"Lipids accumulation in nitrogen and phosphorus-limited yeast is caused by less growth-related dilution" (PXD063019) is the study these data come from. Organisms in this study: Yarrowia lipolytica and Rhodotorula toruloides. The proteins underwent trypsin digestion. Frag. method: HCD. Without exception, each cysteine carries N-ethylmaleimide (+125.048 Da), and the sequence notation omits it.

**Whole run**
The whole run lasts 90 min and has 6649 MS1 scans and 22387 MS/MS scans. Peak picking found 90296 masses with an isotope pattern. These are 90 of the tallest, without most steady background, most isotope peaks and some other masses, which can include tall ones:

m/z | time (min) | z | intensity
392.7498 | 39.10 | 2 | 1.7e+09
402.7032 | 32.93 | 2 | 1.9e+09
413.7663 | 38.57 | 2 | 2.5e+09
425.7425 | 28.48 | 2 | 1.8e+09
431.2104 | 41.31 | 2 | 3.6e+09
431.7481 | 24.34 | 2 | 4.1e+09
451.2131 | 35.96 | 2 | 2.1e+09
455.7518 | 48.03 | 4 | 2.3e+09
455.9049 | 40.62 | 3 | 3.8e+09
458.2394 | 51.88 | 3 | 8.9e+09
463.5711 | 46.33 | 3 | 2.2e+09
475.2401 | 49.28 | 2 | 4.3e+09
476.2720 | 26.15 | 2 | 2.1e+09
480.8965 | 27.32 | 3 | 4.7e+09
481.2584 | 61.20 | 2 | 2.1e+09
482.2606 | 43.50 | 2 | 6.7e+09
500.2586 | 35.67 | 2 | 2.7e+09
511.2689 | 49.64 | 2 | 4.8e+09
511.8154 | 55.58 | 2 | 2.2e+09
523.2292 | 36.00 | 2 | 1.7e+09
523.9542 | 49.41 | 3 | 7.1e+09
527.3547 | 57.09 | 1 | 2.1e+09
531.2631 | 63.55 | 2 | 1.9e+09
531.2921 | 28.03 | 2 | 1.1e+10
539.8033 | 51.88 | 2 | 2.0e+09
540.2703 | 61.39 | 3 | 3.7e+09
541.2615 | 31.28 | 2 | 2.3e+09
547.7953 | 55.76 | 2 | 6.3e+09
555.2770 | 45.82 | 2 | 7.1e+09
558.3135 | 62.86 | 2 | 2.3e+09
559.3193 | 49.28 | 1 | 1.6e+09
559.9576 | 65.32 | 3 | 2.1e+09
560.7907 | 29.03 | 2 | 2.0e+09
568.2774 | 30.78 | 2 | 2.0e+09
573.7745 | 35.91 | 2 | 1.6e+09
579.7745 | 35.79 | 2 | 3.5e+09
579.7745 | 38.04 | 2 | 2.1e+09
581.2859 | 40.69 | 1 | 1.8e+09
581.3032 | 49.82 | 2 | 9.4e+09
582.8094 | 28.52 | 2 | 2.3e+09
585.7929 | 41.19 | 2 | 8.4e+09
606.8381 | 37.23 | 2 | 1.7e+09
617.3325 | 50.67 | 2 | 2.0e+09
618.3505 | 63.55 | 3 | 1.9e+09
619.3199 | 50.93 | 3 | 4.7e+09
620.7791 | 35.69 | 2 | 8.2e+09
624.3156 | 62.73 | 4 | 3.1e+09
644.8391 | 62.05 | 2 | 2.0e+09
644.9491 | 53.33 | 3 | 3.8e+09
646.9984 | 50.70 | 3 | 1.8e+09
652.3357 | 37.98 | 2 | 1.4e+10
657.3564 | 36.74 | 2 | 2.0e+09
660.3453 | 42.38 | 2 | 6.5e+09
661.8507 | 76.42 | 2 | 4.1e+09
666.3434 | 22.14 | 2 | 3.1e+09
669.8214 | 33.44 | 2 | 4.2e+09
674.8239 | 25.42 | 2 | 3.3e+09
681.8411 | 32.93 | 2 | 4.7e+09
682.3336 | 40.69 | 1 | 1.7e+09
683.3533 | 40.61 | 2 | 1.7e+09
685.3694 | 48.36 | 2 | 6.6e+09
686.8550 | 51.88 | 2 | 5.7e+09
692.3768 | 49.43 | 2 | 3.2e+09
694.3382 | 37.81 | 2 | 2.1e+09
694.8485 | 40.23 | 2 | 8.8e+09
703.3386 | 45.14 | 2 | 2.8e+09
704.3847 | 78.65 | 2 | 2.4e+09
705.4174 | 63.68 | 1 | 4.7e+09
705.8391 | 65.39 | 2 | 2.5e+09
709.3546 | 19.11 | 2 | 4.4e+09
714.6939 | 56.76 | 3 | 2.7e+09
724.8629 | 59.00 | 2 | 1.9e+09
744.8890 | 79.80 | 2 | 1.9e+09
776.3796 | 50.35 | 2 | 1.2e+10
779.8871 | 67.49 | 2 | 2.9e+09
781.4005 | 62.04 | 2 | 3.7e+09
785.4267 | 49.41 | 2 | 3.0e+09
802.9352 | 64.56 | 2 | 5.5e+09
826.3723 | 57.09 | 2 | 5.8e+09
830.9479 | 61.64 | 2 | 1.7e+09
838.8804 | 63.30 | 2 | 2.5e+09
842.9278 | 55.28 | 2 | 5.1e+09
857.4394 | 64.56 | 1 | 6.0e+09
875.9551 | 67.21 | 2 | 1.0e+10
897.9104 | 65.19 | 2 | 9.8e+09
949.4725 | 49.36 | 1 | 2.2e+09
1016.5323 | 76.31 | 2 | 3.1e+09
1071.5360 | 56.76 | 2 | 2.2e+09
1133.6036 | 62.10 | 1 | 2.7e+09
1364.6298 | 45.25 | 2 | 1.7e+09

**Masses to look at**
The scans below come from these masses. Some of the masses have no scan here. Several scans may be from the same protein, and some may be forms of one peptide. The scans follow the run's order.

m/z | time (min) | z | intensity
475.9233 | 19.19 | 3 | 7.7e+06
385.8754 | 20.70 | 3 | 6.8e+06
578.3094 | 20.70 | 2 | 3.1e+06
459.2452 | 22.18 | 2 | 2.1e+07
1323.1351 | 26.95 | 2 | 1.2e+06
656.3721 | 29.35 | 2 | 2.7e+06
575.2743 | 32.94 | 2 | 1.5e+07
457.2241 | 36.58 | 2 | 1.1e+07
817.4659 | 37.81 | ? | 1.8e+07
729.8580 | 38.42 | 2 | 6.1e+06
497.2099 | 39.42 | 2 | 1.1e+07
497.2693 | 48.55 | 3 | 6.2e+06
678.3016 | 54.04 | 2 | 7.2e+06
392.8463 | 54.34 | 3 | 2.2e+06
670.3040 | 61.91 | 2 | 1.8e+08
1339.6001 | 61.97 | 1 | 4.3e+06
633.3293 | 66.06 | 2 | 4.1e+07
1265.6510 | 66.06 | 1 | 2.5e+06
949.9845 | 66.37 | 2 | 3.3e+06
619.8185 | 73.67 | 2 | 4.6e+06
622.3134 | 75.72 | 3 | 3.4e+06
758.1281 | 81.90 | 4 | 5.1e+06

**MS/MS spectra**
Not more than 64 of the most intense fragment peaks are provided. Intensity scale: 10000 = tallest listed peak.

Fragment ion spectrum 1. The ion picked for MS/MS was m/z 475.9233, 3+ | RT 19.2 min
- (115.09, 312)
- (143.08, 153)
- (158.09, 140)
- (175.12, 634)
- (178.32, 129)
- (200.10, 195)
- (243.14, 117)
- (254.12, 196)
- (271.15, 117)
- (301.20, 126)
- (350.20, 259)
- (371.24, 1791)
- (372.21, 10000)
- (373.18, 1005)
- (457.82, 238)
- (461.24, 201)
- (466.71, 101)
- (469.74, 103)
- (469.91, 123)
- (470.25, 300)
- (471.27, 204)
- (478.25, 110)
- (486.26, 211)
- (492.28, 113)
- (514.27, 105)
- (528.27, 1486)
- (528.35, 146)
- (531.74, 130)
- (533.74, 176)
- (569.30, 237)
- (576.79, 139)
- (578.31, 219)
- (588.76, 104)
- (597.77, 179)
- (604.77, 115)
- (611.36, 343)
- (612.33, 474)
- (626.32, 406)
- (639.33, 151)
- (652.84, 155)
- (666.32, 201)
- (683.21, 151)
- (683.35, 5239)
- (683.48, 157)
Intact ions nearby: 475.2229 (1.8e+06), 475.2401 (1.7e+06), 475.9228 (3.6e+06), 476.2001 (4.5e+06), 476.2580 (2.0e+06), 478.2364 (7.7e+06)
Matched peaks: 175.12 y1; 371.24 y3; 486.26 y4; 372.21 y6^2+; 478.25 y8^2+; 578.31 y10^2+; 271.15 b2; 471.27 b4; 683.35 b6; 528.27 b9^2+; 576.79 b10^2+; 626.32 b11^2+; 158.09 y1-17; 469.74 y8-17^2+; 569.30 y10-18^2+; 254.12 b2-17; 666.32 b6-17; 469.91 parent-18^3+; 470.25 parent-17^3+; 373.18 int DTR
Suggested sequence: NRVTPDTRDPVR (confidence 99%)
Source protein: 4-hydroxy-3-methoxy-5-polyprenylbenzoate decarboxylase (COQ4, A0A061ALA6)

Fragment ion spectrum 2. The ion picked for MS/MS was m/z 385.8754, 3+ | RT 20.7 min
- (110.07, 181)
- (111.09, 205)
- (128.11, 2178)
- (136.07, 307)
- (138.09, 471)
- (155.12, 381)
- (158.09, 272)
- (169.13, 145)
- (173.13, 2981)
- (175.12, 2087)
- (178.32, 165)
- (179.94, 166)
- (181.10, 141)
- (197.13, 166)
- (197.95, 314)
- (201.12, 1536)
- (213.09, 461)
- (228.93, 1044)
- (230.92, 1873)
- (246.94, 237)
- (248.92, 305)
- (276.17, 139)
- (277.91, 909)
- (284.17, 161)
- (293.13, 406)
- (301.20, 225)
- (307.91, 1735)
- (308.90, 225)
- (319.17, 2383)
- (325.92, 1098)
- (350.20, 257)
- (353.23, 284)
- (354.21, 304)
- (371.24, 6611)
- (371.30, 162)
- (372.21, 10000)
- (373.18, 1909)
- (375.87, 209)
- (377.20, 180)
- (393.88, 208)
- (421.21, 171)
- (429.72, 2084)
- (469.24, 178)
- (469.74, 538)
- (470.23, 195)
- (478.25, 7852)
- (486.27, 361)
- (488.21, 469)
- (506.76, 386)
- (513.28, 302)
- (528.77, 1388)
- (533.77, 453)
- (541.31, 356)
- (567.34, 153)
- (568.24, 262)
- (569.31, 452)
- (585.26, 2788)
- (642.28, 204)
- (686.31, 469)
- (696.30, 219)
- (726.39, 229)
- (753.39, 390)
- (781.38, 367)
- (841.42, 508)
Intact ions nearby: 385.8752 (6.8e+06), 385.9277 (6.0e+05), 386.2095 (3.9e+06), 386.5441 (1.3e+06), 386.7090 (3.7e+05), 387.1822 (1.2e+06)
Against scan 1, the neutral mass is about 270.14 Da lighter. Recurring here: scan 1's y1, y3, y4, y6^2+ and y8^2+. Shifted by that mass: scan 1's b4 to 201.12 (b2 here).
Matched peaks: 175.12 y1; 371.24 y3; 486.27 y4; 372.21 y6^2+; 429.72 y7^2+; 478.25 y8^2+; 319.17 y8^3+; 528.77 y9^2+; 201.12 b2; 158.09 y1-17; 353.23 y3-18; 354.21 y3-17; 469.24 y4-17; 726.39 y6-17; 841.42 y7-17; 421.21 y7-17^2+; 469.74 y8-17^2+; 173.13 a2; 169.13 int PV-28; 197.13 int PV; 213.09 int PD; 373.18 int DTR; 470.23 int PDTR; 488.21 int DTRD; 585.26 int PDTRD
Suggested sequence: VTPDTRDPVR (confidence 99%)
Source protein: 4-hydroxy-3-methoxy-5-polyprenylbenzoate decarboxylase (COQ4, A0A061ALA6)

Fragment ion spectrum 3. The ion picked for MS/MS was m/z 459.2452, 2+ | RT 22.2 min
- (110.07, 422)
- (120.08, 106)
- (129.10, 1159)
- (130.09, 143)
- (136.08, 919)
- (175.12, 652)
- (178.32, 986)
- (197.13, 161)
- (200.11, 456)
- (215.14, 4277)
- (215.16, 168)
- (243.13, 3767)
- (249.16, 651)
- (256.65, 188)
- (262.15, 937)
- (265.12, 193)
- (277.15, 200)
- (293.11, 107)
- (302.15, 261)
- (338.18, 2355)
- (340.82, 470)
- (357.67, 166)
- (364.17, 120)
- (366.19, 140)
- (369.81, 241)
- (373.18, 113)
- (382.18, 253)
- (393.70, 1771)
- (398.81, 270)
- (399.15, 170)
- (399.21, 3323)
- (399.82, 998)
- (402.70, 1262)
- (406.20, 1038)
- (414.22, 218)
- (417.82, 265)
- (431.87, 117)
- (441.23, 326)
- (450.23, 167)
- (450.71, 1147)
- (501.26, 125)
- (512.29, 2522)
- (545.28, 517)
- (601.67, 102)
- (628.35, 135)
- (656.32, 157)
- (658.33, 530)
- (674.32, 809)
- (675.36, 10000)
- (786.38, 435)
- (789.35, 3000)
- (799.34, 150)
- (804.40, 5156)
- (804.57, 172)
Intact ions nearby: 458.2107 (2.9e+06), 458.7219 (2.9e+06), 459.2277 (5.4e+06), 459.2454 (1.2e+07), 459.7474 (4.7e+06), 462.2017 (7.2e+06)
Matched peaks: 175.12 y1; 262.15 y2; 399.21 y3; 512.29 y4; 256.65 y4^2+; 675.36 y5; 338.18 y5^2+; 804.40 y6; 402.70 y6^2+; 243.13 b2; 406.20 b3; 382.18 y3-17; 658.33 y5-17; 786.38 y6-18; 393.70 y6-18^2+; 215.14 a2; 249.16 int YI-28; 265.12 int EY-28; 277.15 int YI; 293.11 int EY; 414.22 int YIH; 110.07 H immonium; 136.08 Y immonium
Suggested sequence: IEYIHSR (confidence 99%)
Source protein: non-specific serine/threonine protein kinase (AAT19DRAFT_14153, A0A2T0AAU3)

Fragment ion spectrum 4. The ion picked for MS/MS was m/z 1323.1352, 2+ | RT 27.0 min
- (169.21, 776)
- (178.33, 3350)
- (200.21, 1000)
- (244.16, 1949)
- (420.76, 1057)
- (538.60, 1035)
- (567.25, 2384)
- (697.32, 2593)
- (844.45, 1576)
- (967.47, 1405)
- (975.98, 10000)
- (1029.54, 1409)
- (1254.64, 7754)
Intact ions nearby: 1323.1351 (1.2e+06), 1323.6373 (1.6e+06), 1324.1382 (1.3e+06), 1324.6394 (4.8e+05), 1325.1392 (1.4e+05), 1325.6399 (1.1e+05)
Matched peaks: 244.16 y2; 844.45 y9; 1029.54 y11; 1254.64 y13; 975.98 y19^2+; 567.25 b7; 967.47 y19-17^2+; 697.32 int PQSQQQ
Suggested sequence: [-17.0265]-QQAAGGAQPQSQQQPQGQSAAATAQPK (confidence 60%)
Source protein: non-specific serine/threonine protein kinase (AAT19DRAFT_14153, A0A2T0AAU3), if the peptide is right

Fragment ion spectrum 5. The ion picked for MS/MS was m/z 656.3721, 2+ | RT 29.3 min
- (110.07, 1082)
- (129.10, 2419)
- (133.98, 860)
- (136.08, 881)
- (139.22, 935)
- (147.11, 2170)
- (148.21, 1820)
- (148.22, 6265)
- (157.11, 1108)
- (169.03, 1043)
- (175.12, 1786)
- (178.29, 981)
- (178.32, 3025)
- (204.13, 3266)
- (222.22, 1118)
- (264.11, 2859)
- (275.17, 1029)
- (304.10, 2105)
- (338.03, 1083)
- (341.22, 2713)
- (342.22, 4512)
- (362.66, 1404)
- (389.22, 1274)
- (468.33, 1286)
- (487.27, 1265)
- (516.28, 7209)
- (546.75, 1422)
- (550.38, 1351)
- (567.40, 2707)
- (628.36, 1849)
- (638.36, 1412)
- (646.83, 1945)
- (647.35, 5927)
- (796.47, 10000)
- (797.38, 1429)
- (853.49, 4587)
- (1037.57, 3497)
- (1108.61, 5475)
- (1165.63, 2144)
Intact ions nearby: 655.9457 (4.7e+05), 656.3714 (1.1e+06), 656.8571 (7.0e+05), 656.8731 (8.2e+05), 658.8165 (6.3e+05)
Matched peaks: 147.11 y1; 204.13 y2; 275.17 y3; 516.28 y6; 468.33 b4; 567.40 b5; 796.47 b7; 853.49 b8; 1037.57 b10; 1108.61 b11; 1165.63 b12; 129.10 y1-18; 550.38 b5-17
Suggested sequence: RVVLVNDGPSAGK (confidence 99%)
Source protein: RHTO0S05e01002g1_1 (AAT19DRAFT_15054, A0A061AZX1)

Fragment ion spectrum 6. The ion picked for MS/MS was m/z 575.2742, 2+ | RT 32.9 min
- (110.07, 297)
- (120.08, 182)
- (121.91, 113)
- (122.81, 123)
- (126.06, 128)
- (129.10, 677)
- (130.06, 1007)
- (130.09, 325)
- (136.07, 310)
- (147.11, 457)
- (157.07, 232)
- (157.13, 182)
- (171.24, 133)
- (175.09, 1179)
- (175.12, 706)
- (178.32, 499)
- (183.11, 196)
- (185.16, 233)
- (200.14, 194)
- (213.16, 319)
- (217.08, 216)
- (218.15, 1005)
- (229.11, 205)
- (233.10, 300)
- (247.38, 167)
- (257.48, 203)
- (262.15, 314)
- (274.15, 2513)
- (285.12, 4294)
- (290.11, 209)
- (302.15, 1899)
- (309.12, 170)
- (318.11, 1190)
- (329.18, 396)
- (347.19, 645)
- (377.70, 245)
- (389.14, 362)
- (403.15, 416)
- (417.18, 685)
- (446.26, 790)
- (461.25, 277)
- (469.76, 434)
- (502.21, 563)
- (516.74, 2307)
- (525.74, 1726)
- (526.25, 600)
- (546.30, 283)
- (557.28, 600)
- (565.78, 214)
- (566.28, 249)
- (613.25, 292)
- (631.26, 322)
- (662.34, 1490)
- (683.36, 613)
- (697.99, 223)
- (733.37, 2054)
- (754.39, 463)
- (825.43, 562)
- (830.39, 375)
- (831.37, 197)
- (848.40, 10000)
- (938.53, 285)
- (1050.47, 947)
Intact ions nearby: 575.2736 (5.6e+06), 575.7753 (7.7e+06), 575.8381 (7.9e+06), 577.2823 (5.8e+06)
Matched peaks: 147.11 y1; 218.15 y2; 347.19 y3; 446.26 y4; 662.34 y6; 733.37 y7; 848.40 y8; 1050.47 y9; 525.74 y9^2+; 302.15 b2; 417.18 b3; 129.10 y1-18; 130.09 y1-17; 200.14 y2-18; 329.18 y3-18; 830.39 y8-18; 831.37 y8-17; 516.74 y9-18^2+; 274.15 a2; 217.08 int SE; 290.11 int W[+15.9949]D-28; 318.11 int W[+15.9949]D; 389.14 int W[+15.9949]DA; 403.15 int DASE
Suggested sequence: VW[+15.9949]DASEVEAK (confidence 90%)
Source protein: RHTO0S05e01002g1_1 (AAT19DRAFT_15054, A0A061AZX1)

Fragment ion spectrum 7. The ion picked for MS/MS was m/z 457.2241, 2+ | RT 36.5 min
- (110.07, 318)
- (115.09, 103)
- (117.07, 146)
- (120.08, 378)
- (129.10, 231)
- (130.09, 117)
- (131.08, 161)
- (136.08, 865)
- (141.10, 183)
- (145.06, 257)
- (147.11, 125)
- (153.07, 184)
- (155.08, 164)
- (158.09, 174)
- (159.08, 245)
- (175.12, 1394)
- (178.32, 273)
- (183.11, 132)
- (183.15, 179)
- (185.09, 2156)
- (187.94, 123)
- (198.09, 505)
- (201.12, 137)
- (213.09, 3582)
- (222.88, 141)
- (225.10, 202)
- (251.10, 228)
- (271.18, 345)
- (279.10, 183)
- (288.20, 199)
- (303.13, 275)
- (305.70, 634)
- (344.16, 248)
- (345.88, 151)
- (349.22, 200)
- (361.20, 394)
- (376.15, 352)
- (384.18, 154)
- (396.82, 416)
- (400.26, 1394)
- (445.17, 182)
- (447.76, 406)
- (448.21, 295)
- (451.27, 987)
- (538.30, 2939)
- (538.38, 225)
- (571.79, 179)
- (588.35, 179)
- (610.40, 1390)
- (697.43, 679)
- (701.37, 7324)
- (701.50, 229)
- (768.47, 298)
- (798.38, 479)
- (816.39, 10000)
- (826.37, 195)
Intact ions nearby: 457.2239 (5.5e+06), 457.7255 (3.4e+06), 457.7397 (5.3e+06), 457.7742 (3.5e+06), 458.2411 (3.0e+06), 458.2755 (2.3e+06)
Matched peaks: 175.12 y1; 288.20 y2; 451.27 y3; 538.30 y4; 701.37 y5; 816.39 y6; 213.09 b2; 376.15 b3; 158.09 y1-17; 271.18 y2-17; 798.38 y6-18; 445.17 b4-18; 185.09 a2; 448.21 parent-18^2+; 136.08 Y immonium
Suggested sequence: PDYSYLR (confidence 99%)
Source protein: non-specific serine/threonine protein kinase (AAT19DRAFT_14153, A0A2T0AAU3)

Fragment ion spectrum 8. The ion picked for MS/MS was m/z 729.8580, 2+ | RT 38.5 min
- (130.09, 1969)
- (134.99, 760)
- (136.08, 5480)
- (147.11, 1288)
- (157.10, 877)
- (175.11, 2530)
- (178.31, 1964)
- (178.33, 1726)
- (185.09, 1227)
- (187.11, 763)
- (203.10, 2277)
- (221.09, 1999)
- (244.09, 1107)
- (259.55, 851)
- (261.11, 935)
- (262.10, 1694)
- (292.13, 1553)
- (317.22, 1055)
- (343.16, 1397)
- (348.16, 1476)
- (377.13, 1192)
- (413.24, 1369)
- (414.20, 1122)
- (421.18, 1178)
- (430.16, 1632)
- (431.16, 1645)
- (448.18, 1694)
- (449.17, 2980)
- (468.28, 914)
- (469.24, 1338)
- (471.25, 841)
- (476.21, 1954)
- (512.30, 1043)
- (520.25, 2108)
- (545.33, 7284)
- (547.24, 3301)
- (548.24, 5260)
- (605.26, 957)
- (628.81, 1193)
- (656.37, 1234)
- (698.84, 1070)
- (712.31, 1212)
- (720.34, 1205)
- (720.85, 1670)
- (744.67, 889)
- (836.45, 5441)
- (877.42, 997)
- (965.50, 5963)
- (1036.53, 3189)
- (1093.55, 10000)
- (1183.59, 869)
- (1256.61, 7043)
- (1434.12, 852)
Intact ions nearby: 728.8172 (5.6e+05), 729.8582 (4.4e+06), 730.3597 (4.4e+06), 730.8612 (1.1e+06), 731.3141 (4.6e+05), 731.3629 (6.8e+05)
Matched peaks: 147.11 y1; 545.33 y5; 836.45 y7; 965.50 y8; 1036.53 y9; 1093.55 y10; 1256.61 y11; 628.81 y11^2+; 203.10 b2; 130.09 y1-17; 656.37 y6-17; 185.09 b2-18; 348.16 b3-18; 476.21 b5-18; 605.26 b6-18; 175.11 a2; 720.85 parent-18^2+; 221.09 int YG; 292.13 int YQ; 414.20 int QPST; 421.18 int EYQ; 136.08 Y immonium
Suggested sequence: TTYGAEYQPSTLK (confidence 99%)
Source protein: Large ribosomal subunit protein bL34m (AAT19DRAFT_13605, A0A2T0AC09)

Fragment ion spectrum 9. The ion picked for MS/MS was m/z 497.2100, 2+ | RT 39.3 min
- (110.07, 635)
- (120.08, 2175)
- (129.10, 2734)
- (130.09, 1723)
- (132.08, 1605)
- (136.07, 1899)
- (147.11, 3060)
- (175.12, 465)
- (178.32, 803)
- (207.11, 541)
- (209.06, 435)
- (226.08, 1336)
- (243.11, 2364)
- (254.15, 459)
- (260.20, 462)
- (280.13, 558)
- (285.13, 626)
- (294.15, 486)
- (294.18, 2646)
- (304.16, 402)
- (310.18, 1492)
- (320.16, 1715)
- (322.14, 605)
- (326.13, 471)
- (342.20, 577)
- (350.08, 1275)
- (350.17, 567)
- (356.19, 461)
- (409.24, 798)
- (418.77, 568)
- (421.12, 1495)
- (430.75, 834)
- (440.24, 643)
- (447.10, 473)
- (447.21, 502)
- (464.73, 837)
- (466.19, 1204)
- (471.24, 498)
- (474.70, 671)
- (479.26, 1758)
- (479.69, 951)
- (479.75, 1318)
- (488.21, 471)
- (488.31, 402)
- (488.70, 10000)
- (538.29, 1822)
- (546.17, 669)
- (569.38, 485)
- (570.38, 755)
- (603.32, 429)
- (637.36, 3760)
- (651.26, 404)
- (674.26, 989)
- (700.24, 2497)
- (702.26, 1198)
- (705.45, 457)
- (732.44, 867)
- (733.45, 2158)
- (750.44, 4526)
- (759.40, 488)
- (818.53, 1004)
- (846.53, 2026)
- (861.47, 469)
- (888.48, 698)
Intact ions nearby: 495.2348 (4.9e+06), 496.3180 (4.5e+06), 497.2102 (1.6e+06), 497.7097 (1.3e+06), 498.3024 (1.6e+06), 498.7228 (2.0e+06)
Matched peaks: nothing assigned
Suggested sequence: not identified

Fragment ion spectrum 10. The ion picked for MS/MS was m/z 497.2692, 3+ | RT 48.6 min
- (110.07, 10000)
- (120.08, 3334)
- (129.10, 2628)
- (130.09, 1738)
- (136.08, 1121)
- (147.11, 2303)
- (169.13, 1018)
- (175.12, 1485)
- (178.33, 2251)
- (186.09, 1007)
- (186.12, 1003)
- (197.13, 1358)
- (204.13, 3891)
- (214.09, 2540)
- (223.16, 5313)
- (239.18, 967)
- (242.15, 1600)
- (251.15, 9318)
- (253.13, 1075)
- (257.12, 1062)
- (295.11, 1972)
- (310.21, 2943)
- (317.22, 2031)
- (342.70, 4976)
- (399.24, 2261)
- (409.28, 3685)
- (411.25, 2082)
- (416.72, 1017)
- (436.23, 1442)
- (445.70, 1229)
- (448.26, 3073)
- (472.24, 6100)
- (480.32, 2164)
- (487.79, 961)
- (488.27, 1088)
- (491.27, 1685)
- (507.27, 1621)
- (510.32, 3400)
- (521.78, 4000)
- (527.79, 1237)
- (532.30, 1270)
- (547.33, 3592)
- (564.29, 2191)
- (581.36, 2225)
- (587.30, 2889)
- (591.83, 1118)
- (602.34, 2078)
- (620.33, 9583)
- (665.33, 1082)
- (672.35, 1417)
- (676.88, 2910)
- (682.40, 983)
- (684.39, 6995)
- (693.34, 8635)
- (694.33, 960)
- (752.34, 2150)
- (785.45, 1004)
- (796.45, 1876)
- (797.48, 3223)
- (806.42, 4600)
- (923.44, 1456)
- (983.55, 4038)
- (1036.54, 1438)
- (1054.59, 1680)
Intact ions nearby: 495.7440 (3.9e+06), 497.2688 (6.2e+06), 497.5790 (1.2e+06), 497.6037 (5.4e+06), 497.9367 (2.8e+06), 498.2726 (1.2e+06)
Matched peaks: 147.11 y1; 204.13 y2; 317.22 y3; 448.26 y4; 547.33 y5; 684.39 y6; 342.70 y6^2+; 797.48 y7; 399.24 y7^2+; 983.55 y9; 1054.59 y10; 527.79 y10^2+; 591.83 y12^2+; 620.33 y13^2+; 676.88 y14^2+; 251.15 b2; 436.23 b5; 507.27 b6; 564.29 b7; 693.34 b8; 806.42 b9; 472.24 b10^2+; 521.78 b11^2+; 587.30 b12^2+; 672.35 b14^2+; 129.10 y1-18; 130.09 y1-17; 186.12 y2-18; 223.16 a2; 491.27 parent-18^3+; 186.09 int GGA; 257.12 int GGAA; 110.07 H immonium
Suggested sequence: HLGGAAGEIHVMLGK (confidence 99%)
Source protein: Chitin synthase (FGENESH: predicted gene_6.420, A0A0K3CGD5)

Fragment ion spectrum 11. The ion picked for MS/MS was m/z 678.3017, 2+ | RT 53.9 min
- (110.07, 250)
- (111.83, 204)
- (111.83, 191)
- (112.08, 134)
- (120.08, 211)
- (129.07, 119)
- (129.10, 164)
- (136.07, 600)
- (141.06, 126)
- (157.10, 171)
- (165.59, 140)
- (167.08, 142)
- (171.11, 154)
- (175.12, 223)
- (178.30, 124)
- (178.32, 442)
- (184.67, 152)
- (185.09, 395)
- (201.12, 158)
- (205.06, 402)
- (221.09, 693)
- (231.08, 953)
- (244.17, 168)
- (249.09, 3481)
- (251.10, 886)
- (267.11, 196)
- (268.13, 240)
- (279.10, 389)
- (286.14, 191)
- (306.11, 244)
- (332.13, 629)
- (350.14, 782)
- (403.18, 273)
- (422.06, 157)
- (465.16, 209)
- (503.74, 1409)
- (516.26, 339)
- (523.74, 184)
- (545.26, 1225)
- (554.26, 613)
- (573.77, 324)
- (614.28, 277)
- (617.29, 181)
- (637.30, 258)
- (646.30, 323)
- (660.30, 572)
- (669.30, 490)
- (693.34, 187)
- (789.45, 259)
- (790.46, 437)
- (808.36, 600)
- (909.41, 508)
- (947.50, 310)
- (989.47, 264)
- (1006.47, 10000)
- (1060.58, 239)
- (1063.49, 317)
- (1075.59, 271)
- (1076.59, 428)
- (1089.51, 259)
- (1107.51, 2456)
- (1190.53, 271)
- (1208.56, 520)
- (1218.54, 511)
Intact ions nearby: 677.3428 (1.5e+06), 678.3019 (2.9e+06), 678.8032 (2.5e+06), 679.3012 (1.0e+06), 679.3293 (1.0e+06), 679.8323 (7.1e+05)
Matched peaks: 175.12 y1; 403.18 y2; 516.26 y3; 808.36 y5; 909.41 y6; 1006.47 y7; 503.74 y7^2+; 1107.51 y8; 554.26 y8^2+; 1208.56 y9; 249.09 b2; 350.14 b3; 545.26 y8-18^2+; 185.09 b2-64; 231.08 b2-18; 286.14 b3-64; 332.13 b3-18; 221.09 a2; 646.30 parent-64^2+; 669.30 parent-18^2+; 136.07 Y immonium
Suggested sequence: M[+15.9949]TTPTEYLCR (confidence 99%)
Source protein: non-specific serine/threonine protein kinase (AAT19DRAFT_14153, A0A2T0AAU3)

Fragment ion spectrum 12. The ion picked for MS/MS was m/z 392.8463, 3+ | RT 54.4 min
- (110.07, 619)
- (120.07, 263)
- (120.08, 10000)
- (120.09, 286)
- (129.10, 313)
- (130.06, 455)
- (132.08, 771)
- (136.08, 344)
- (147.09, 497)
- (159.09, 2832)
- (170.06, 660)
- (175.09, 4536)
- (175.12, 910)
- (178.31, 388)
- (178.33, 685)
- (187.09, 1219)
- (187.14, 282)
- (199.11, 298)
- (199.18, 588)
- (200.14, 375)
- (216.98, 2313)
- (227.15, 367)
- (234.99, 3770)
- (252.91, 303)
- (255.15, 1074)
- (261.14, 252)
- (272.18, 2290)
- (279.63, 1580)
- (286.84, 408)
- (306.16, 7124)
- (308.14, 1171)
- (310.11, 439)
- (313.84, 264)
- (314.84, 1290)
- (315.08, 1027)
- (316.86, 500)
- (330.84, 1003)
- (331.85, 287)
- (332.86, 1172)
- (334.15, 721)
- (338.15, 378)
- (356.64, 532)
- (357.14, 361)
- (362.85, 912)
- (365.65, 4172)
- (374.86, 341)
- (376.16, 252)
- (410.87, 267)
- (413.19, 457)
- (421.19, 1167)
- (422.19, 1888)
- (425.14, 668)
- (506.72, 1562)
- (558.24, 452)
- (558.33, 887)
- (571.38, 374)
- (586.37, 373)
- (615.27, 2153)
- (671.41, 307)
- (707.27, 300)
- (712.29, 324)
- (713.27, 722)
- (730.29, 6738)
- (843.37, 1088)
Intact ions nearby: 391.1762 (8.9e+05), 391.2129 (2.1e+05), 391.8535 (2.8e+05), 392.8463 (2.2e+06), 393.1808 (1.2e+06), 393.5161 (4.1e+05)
Matched peaks: 175.12 y1; 306.16 y2; 421.19 y3; 558.24 y4; 279.63 y4^2+; 615.27 y5; 308.14 y5^2+; 730.29 y6; 365.65 y6^2+; 843.37 y7; 422.19 y7^2+; 334.15 b2; 712.29 y6-18; 713.27 y6-17; 356.64 y6-18^2+; 357.14 y6-17^2+; 413.19 y7-18^2+; 506.72 y8-17^2+; 310.11 int DGH; 425.14 int DGHD; 110.07 H immonium; 120.08 F immonium; 159.09 W immonium
Suggested sequence: FWIDGHDMR (confidence 99%)
Source protein: Laccase (AAT19DRAFT_9364, A0A2T0A206)

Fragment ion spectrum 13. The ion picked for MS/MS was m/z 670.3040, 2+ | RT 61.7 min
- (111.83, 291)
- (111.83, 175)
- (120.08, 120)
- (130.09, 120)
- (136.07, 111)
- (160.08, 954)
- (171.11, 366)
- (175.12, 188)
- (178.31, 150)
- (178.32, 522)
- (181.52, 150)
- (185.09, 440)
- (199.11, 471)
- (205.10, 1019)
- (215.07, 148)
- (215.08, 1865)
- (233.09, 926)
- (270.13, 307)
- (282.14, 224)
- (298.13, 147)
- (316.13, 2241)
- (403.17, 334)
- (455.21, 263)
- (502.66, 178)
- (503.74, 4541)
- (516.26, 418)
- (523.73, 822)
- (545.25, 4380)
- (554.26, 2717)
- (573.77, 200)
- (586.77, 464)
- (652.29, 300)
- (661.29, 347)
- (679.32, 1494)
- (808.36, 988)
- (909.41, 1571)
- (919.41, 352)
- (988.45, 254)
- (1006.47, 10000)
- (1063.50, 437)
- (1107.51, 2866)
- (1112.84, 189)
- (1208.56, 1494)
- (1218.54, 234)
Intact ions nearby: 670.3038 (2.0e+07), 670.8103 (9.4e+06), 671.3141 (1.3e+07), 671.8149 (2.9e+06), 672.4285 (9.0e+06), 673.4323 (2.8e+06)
Against scan 11, this peptide measures about 16.00 Da lighter. Shared peaks include that scan's y3, y5, y6, y7, y7^2+, y8, y8^2+ and y9. Shifted by that mass: scan 11's b2 to 233.09.
Matched peaks: 175.12 y1; 403.17 y2; 516.26 y3; 679.32 y4; 808.36 y5; 909.41 y6; 455.21 y6^2+; 1006.47 y7; 503.74 y7^2+; 1107.51 y8; 554.26 y8^2+; 1208.56 y9; 233.09 b2; 988.45 y7-18; 545.25 y8-18^2+; 215.08 b2-18; 316.13 b3-18; 205.10 a2; 171.11 int TP-28; 199.11 int TP; 136.07 Y immonium
Suggested sequence: MTTPTEYLCR (confidence 99%)
Source protein: non-specific serine/threonine protein kinase (AAT19DRAFT_14153, A0A2T0AAU3)

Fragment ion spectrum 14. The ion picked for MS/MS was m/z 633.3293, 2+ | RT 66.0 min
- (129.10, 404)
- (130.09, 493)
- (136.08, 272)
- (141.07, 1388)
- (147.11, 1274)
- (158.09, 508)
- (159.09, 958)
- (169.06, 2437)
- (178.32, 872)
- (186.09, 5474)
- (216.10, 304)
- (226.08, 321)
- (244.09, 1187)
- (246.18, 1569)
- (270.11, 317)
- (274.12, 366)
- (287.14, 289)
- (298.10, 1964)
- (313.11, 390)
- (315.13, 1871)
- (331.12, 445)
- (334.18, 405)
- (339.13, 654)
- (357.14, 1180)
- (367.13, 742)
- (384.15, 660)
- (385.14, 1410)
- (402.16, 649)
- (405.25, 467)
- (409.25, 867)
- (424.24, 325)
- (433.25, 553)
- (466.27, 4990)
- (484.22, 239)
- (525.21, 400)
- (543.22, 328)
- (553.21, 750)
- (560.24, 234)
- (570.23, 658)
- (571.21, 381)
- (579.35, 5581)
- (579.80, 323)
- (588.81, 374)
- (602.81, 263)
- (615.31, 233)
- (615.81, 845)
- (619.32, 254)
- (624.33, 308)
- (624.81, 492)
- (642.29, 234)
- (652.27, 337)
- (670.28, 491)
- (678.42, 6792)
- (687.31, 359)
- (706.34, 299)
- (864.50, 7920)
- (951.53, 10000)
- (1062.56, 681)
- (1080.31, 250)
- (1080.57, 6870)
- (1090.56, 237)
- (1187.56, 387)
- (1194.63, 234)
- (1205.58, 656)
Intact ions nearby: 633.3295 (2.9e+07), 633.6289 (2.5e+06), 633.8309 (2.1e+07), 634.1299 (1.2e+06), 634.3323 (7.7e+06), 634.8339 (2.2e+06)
Matched peaks: 147.11 y1; 246.18 y2; 409.25 y3; 466.27 y4; 579.35 y5; 678.42 y6; 864.50 y7; 951.53 y8; 1080.57 y9; 186.09 b2; 315.13 b3; 402.16 b4; 687.31 b6; 129.10 y1-18; 130.09 y1-17; 424.24 y7-17^2+; 1062.56 y9-18; 588.81 y10-18^2+; 169.06 b2-17; 298.10 b3-17; 384.15 b4-18; 385.14 b4-17; 570.23 b5-18; 571.21 b5-17; 670.28 b6-17; 158.09 a2; 287.14 a3; 624.33 parent-18^2+; 624.81 parent-17^2+; 216.10 int NE-28; 226.08 int NE-18; 244.09 int NE; 274.12 int SW; 313.11 int NES-18; 331.12 int NES; 334.18 int LGY; 433.25 int VLGY; 136.08 Y immonium; 159.09 W immonium
Suggested sequence: ANESWVLGYVK (confidence 99%)
Source protein: Chitin synthase (FGENESH: predicted gene_6.420, A0A0K3CGD5)

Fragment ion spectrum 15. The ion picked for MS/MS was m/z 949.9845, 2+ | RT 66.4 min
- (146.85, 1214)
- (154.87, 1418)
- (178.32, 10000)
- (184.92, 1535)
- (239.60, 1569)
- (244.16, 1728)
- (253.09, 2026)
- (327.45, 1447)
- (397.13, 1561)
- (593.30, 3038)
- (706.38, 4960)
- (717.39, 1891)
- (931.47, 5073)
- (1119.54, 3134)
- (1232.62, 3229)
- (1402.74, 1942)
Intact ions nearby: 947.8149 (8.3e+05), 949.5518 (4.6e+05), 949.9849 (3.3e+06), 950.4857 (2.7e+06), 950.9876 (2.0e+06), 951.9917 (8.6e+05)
Matched peaks: 1119.54 y11; 1402.74 y14; 253.09 b2
Suggested sequence: HDMIAVLSETSAPTASLR (confidence 55%)
Source protein: 4-hydroxy-3-methoxy-5-polyprenylbenzoate decarboxylase (COQ4, A0A061ALA6), if the peptide is right

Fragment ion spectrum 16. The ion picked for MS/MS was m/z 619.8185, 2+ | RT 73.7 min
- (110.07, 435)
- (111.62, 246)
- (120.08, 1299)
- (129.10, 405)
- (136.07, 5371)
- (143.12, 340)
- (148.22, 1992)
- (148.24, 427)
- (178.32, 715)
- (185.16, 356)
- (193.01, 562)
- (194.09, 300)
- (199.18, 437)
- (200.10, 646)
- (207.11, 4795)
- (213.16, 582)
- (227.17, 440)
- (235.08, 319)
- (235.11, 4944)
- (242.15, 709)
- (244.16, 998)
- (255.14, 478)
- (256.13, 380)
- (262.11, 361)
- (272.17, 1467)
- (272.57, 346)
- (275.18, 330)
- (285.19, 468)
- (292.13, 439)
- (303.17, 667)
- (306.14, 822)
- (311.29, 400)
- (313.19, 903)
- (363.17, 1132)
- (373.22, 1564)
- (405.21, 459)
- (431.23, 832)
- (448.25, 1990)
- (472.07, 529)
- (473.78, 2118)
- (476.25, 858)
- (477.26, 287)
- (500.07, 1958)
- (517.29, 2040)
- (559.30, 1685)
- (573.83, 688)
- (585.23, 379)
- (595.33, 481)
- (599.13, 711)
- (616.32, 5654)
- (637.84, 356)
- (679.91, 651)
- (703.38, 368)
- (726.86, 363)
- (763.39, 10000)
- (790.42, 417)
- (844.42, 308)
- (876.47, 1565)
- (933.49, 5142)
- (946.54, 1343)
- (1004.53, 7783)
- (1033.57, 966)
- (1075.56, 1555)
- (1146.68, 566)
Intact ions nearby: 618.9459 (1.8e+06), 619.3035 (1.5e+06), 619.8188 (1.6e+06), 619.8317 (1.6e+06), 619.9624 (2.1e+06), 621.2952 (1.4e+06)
Matched peaks: 272.17 y2; 373.22 y3; 559.30 y4; 616.32 y5; 763.39 y6; 876.47 y7; 933.49 y8; 1004.53 y9; 1075.56 y10; 235.11 b2; 306.14 b3; 363.17 b4; 476.25 b5; 255.14 y2-17; 207.11 a2; 448.25 a5; 200.10 int AAG; 242.15 int AGL; 313.19 int AAGL; 120.08 F immonium; 136.07 Y immonium
Suggested sequence: YAAGLFGWTPR (confidence 99%)
Source protein: Laccase (AAT19DRAFT_9364, A0A2T0A206)

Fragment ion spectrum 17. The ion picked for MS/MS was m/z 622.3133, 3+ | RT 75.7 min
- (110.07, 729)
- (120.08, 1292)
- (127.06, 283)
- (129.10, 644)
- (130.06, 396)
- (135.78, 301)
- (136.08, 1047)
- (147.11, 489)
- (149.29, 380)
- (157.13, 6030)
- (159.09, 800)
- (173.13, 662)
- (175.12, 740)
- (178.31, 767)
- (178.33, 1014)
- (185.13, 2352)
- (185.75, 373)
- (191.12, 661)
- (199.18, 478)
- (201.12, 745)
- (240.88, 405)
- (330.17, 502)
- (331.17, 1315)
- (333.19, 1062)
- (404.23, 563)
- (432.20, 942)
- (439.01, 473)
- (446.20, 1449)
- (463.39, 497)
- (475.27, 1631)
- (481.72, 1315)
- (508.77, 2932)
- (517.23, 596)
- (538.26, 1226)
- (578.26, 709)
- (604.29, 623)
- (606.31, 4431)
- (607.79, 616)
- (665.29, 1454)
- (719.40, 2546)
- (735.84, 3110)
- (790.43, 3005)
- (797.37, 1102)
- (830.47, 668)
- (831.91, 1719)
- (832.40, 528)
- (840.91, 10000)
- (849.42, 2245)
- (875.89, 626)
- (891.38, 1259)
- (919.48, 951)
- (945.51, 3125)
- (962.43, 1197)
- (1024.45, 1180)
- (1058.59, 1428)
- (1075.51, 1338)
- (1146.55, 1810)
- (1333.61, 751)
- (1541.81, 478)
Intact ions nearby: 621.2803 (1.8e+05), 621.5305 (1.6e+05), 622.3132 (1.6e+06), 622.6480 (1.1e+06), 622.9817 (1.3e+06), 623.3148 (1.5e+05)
Matched peaks: 147.11 y1; 333.19 y2; 404.23 y3; 475.27 y4; 606.31 y5; 719.40 y6; 790.43 y7; 919.48 y8; 508.77 y9^2+; 1333.61 y12; 735.84 y13^2+; 840.91 y15^2+; 185.13 b2; 849.42 b8; 1075.51 b10; 538.26 b10^2+; 1146.55 b11; 129.10 y1-18; 831.91 y15-18^2+; 832.40 y15-17^2+; 157.13 a2; 578.26 int PLHDD; 665.29 int PLHDDS; 110.07 H immonium; 159.09 W immonium
Suggested sequence: ALPLHDDSPEAIMAAWK (confidence 99%)
Source protein: Uncharacterized protein (FGENESH: predicted gene_7.472, A0A0K3CLZ6)

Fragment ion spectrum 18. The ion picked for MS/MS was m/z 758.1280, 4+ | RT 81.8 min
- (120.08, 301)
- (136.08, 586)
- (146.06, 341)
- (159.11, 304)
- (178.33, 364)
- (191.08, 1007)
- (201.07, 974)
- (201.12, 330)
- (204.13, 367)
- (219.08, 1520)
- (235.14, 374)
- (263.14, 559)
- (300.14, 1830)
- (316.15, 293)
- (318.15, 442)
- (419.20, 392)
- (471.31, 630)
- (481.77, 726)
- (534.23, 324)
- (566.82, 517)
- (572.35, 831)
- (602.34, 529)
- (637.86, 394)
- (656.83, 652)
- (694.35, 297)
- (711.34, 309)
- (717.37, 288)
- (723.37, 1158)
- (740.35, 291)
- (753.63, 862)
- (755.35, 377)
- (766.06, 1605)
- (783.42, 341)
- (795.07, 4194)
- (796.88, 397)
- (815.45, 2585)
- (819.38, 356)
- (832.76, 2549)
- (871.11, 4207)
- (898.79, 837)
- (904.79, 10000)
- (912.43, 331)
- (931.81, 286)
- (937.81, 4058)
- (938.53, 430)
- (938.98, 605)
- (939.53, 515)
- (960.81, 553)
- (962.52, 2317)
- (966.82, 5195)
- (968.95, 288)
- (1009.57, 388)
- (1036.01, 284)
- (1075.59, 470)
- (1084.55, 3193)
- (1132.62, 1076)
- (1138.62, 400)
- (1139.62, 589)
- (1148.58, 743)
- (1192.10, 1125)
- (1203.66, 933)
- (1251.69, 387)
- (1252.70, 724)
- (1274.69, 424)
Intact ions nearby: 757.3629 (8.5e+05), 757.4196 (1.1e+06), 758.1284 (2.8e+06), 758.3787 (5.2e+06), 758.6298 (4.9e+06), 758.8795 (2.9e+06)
Matched peaks: 471.31 y4; 572.35 y5; 815.45 y7; 962.52 y8; 481.77 y8^2+; 1132.62 y10; 566.82 y10^2+; 1203.66 y11; 602.34 y11^2+; 1274.69 y12; 637.86 y12^2+; 783.42 y14^2+; 938.98 y17^2+; 1084.55 y20^2+; 723.37 y20^3+; 1148.58 y22^2+; 766.06 y22^3+; 1192.10 y23^2+; 795.07 y23^3+; 832.76 y24^3+; 871.11 y25^3+; 904.79 y26^3+; 937.81 y27^3+; 966.82 y28^3+; 219.08 b2; 318.15 b3; 419.20 b4; 534.23 b5; 796.88 b16^2+; 201.12 y2-17; 201.07 b2-18; 300.14 b3-18; 968.95 b20-18^2+; 191.08 a2; 753.63 parent-18^4+; 316.15 int VTD; 120.08 F immonium; 136.08 Y immonium
Suggested sequence: MSVTDLSGAPHGPVDQYAAGLFGWTPRAK (confidence 99%)
Source protein: Laccase (AAT19DRAFT_9364, A0A2T0A206)

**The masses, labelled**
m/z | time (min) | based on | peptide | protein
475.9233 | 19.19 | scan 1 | NRVTPDTRDPVR | COQ4
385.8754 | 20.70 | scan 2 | VTPDTRDPVR | COQ4
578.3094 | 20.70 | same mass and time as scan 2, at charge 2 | VTPDTRDPVR | COQ4
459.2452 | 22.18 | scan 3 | IEYIHSR | non-specific serine/threonine protein kinase (A0A2T0AAU3)
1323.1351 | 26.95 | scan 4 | [-17.0265]-QQAAGGAQPQSQQQPQGQSAAATAQPK (uncertain) | non-specific serine/threonine protein kinase (A0A2T0AAU3), if the peptide is right
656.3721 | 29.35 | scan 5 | RVVLVNDGPSAGK | RHTO0S05e01002g1_1 (A0A061AZX1)
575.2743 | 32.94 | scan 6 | VW[+15.9949]DASEVEAK | RHTO0S05e01002g1_1 (A0A061AZX1)
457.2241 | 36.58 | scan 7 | PDYSYLR | non-specific serine/threonine protein kinase (A0A2T0AAU3)
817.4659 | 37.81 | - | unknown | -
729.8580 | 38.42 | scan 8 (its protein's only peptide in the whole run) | TTYGAEYQPSTLK | Large ribosomal subunit protein bL34m (A0A2T0AC09) (rests on one peptide)
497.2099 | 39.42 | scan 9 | unknown | -
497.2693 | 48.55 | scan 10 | HLGGAAGEIHVMLGK | Chitin synthase (A0A0K3CGD5)
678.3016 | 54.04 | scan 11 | M[+15.9949]TTPTEYLCR | non-specific serine/threonine protein kinase (A0A2T0AAU3)
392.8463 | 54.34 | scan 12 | FWIDGHDMR | Laccase (A0A2T0A206)
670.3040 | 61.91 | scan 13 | MTTPTEYLCR | non-specific serine/threonine protein kinase (A0A2T0AAU3)
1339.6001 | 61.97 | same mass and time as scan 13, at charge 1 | MTTPTEYLCR | non-specific serine/threonine protein kinase (A0A2T0AAU3)
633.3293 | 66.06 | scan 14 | ANESWVLGYVK | Chitin synthase (A0A0K3CGD5)
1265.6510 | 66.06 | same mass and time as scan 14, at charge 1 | ANESWVLGYVK | Chitin synthase (A0A0K3CGD5)
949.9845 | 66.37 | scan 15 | HDMIAVLSETSAPTASLR (uncertain) | COQ4, if the peptide is right
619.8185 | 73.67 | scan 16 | YAAGLFGWTPR | Laccase (A0A2T0A206)
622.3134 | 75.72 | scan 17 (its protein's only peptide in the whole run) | ALPLHDDSPEAIMAAWK | Uncharacterized protein (A0A0K3CLZ6) (rests on one peptide)
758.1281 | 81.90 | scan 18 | MSVTDLSGAPHGPVDQYAAGLFGWTPRAK | Laccase (A0A2T0A206)

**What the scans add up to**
- Scans 1 and 2: 2 peptides of 4-hydroxy-3-methoxy-5-polyprenylbenzoate decarboxylase (COQ4, A0A061ALA6). These scans cover residues 152-163 of its 301 residues. Scan 15 may belong here too.
- Scans 3, 7, 11 and 13: 3 peptides of non-specific serine/threonine protein kinase (AAT19DRAFT_14153, A0A2T0AAU3). These scans cover residues 116-122, 233-242 and 264-270 of its 378 residues. Scan 4 may belong here too.
- Scans 5 and 6: 2 peptides of RHTO0S05e01002g1_1 (AAT19DRAFT_15054, A0A061AZX1). These scans cover residues 14-26 and 80-89 of its 138 residues.
- Scans 10 and 14: 2 peptides of Chitin synthase (FGENESH: predicted gene_6.420, A0A0K3CGD5). These scans cover residues 435-449 and 548-558 of its 979 residues.
- Scans 12, 16 and 18: 3 peptides of Laccase (AAT19DRAFT_9364, A0A2T0A206). These scans cover residues 236-244 and 540-568 of its 633 residues.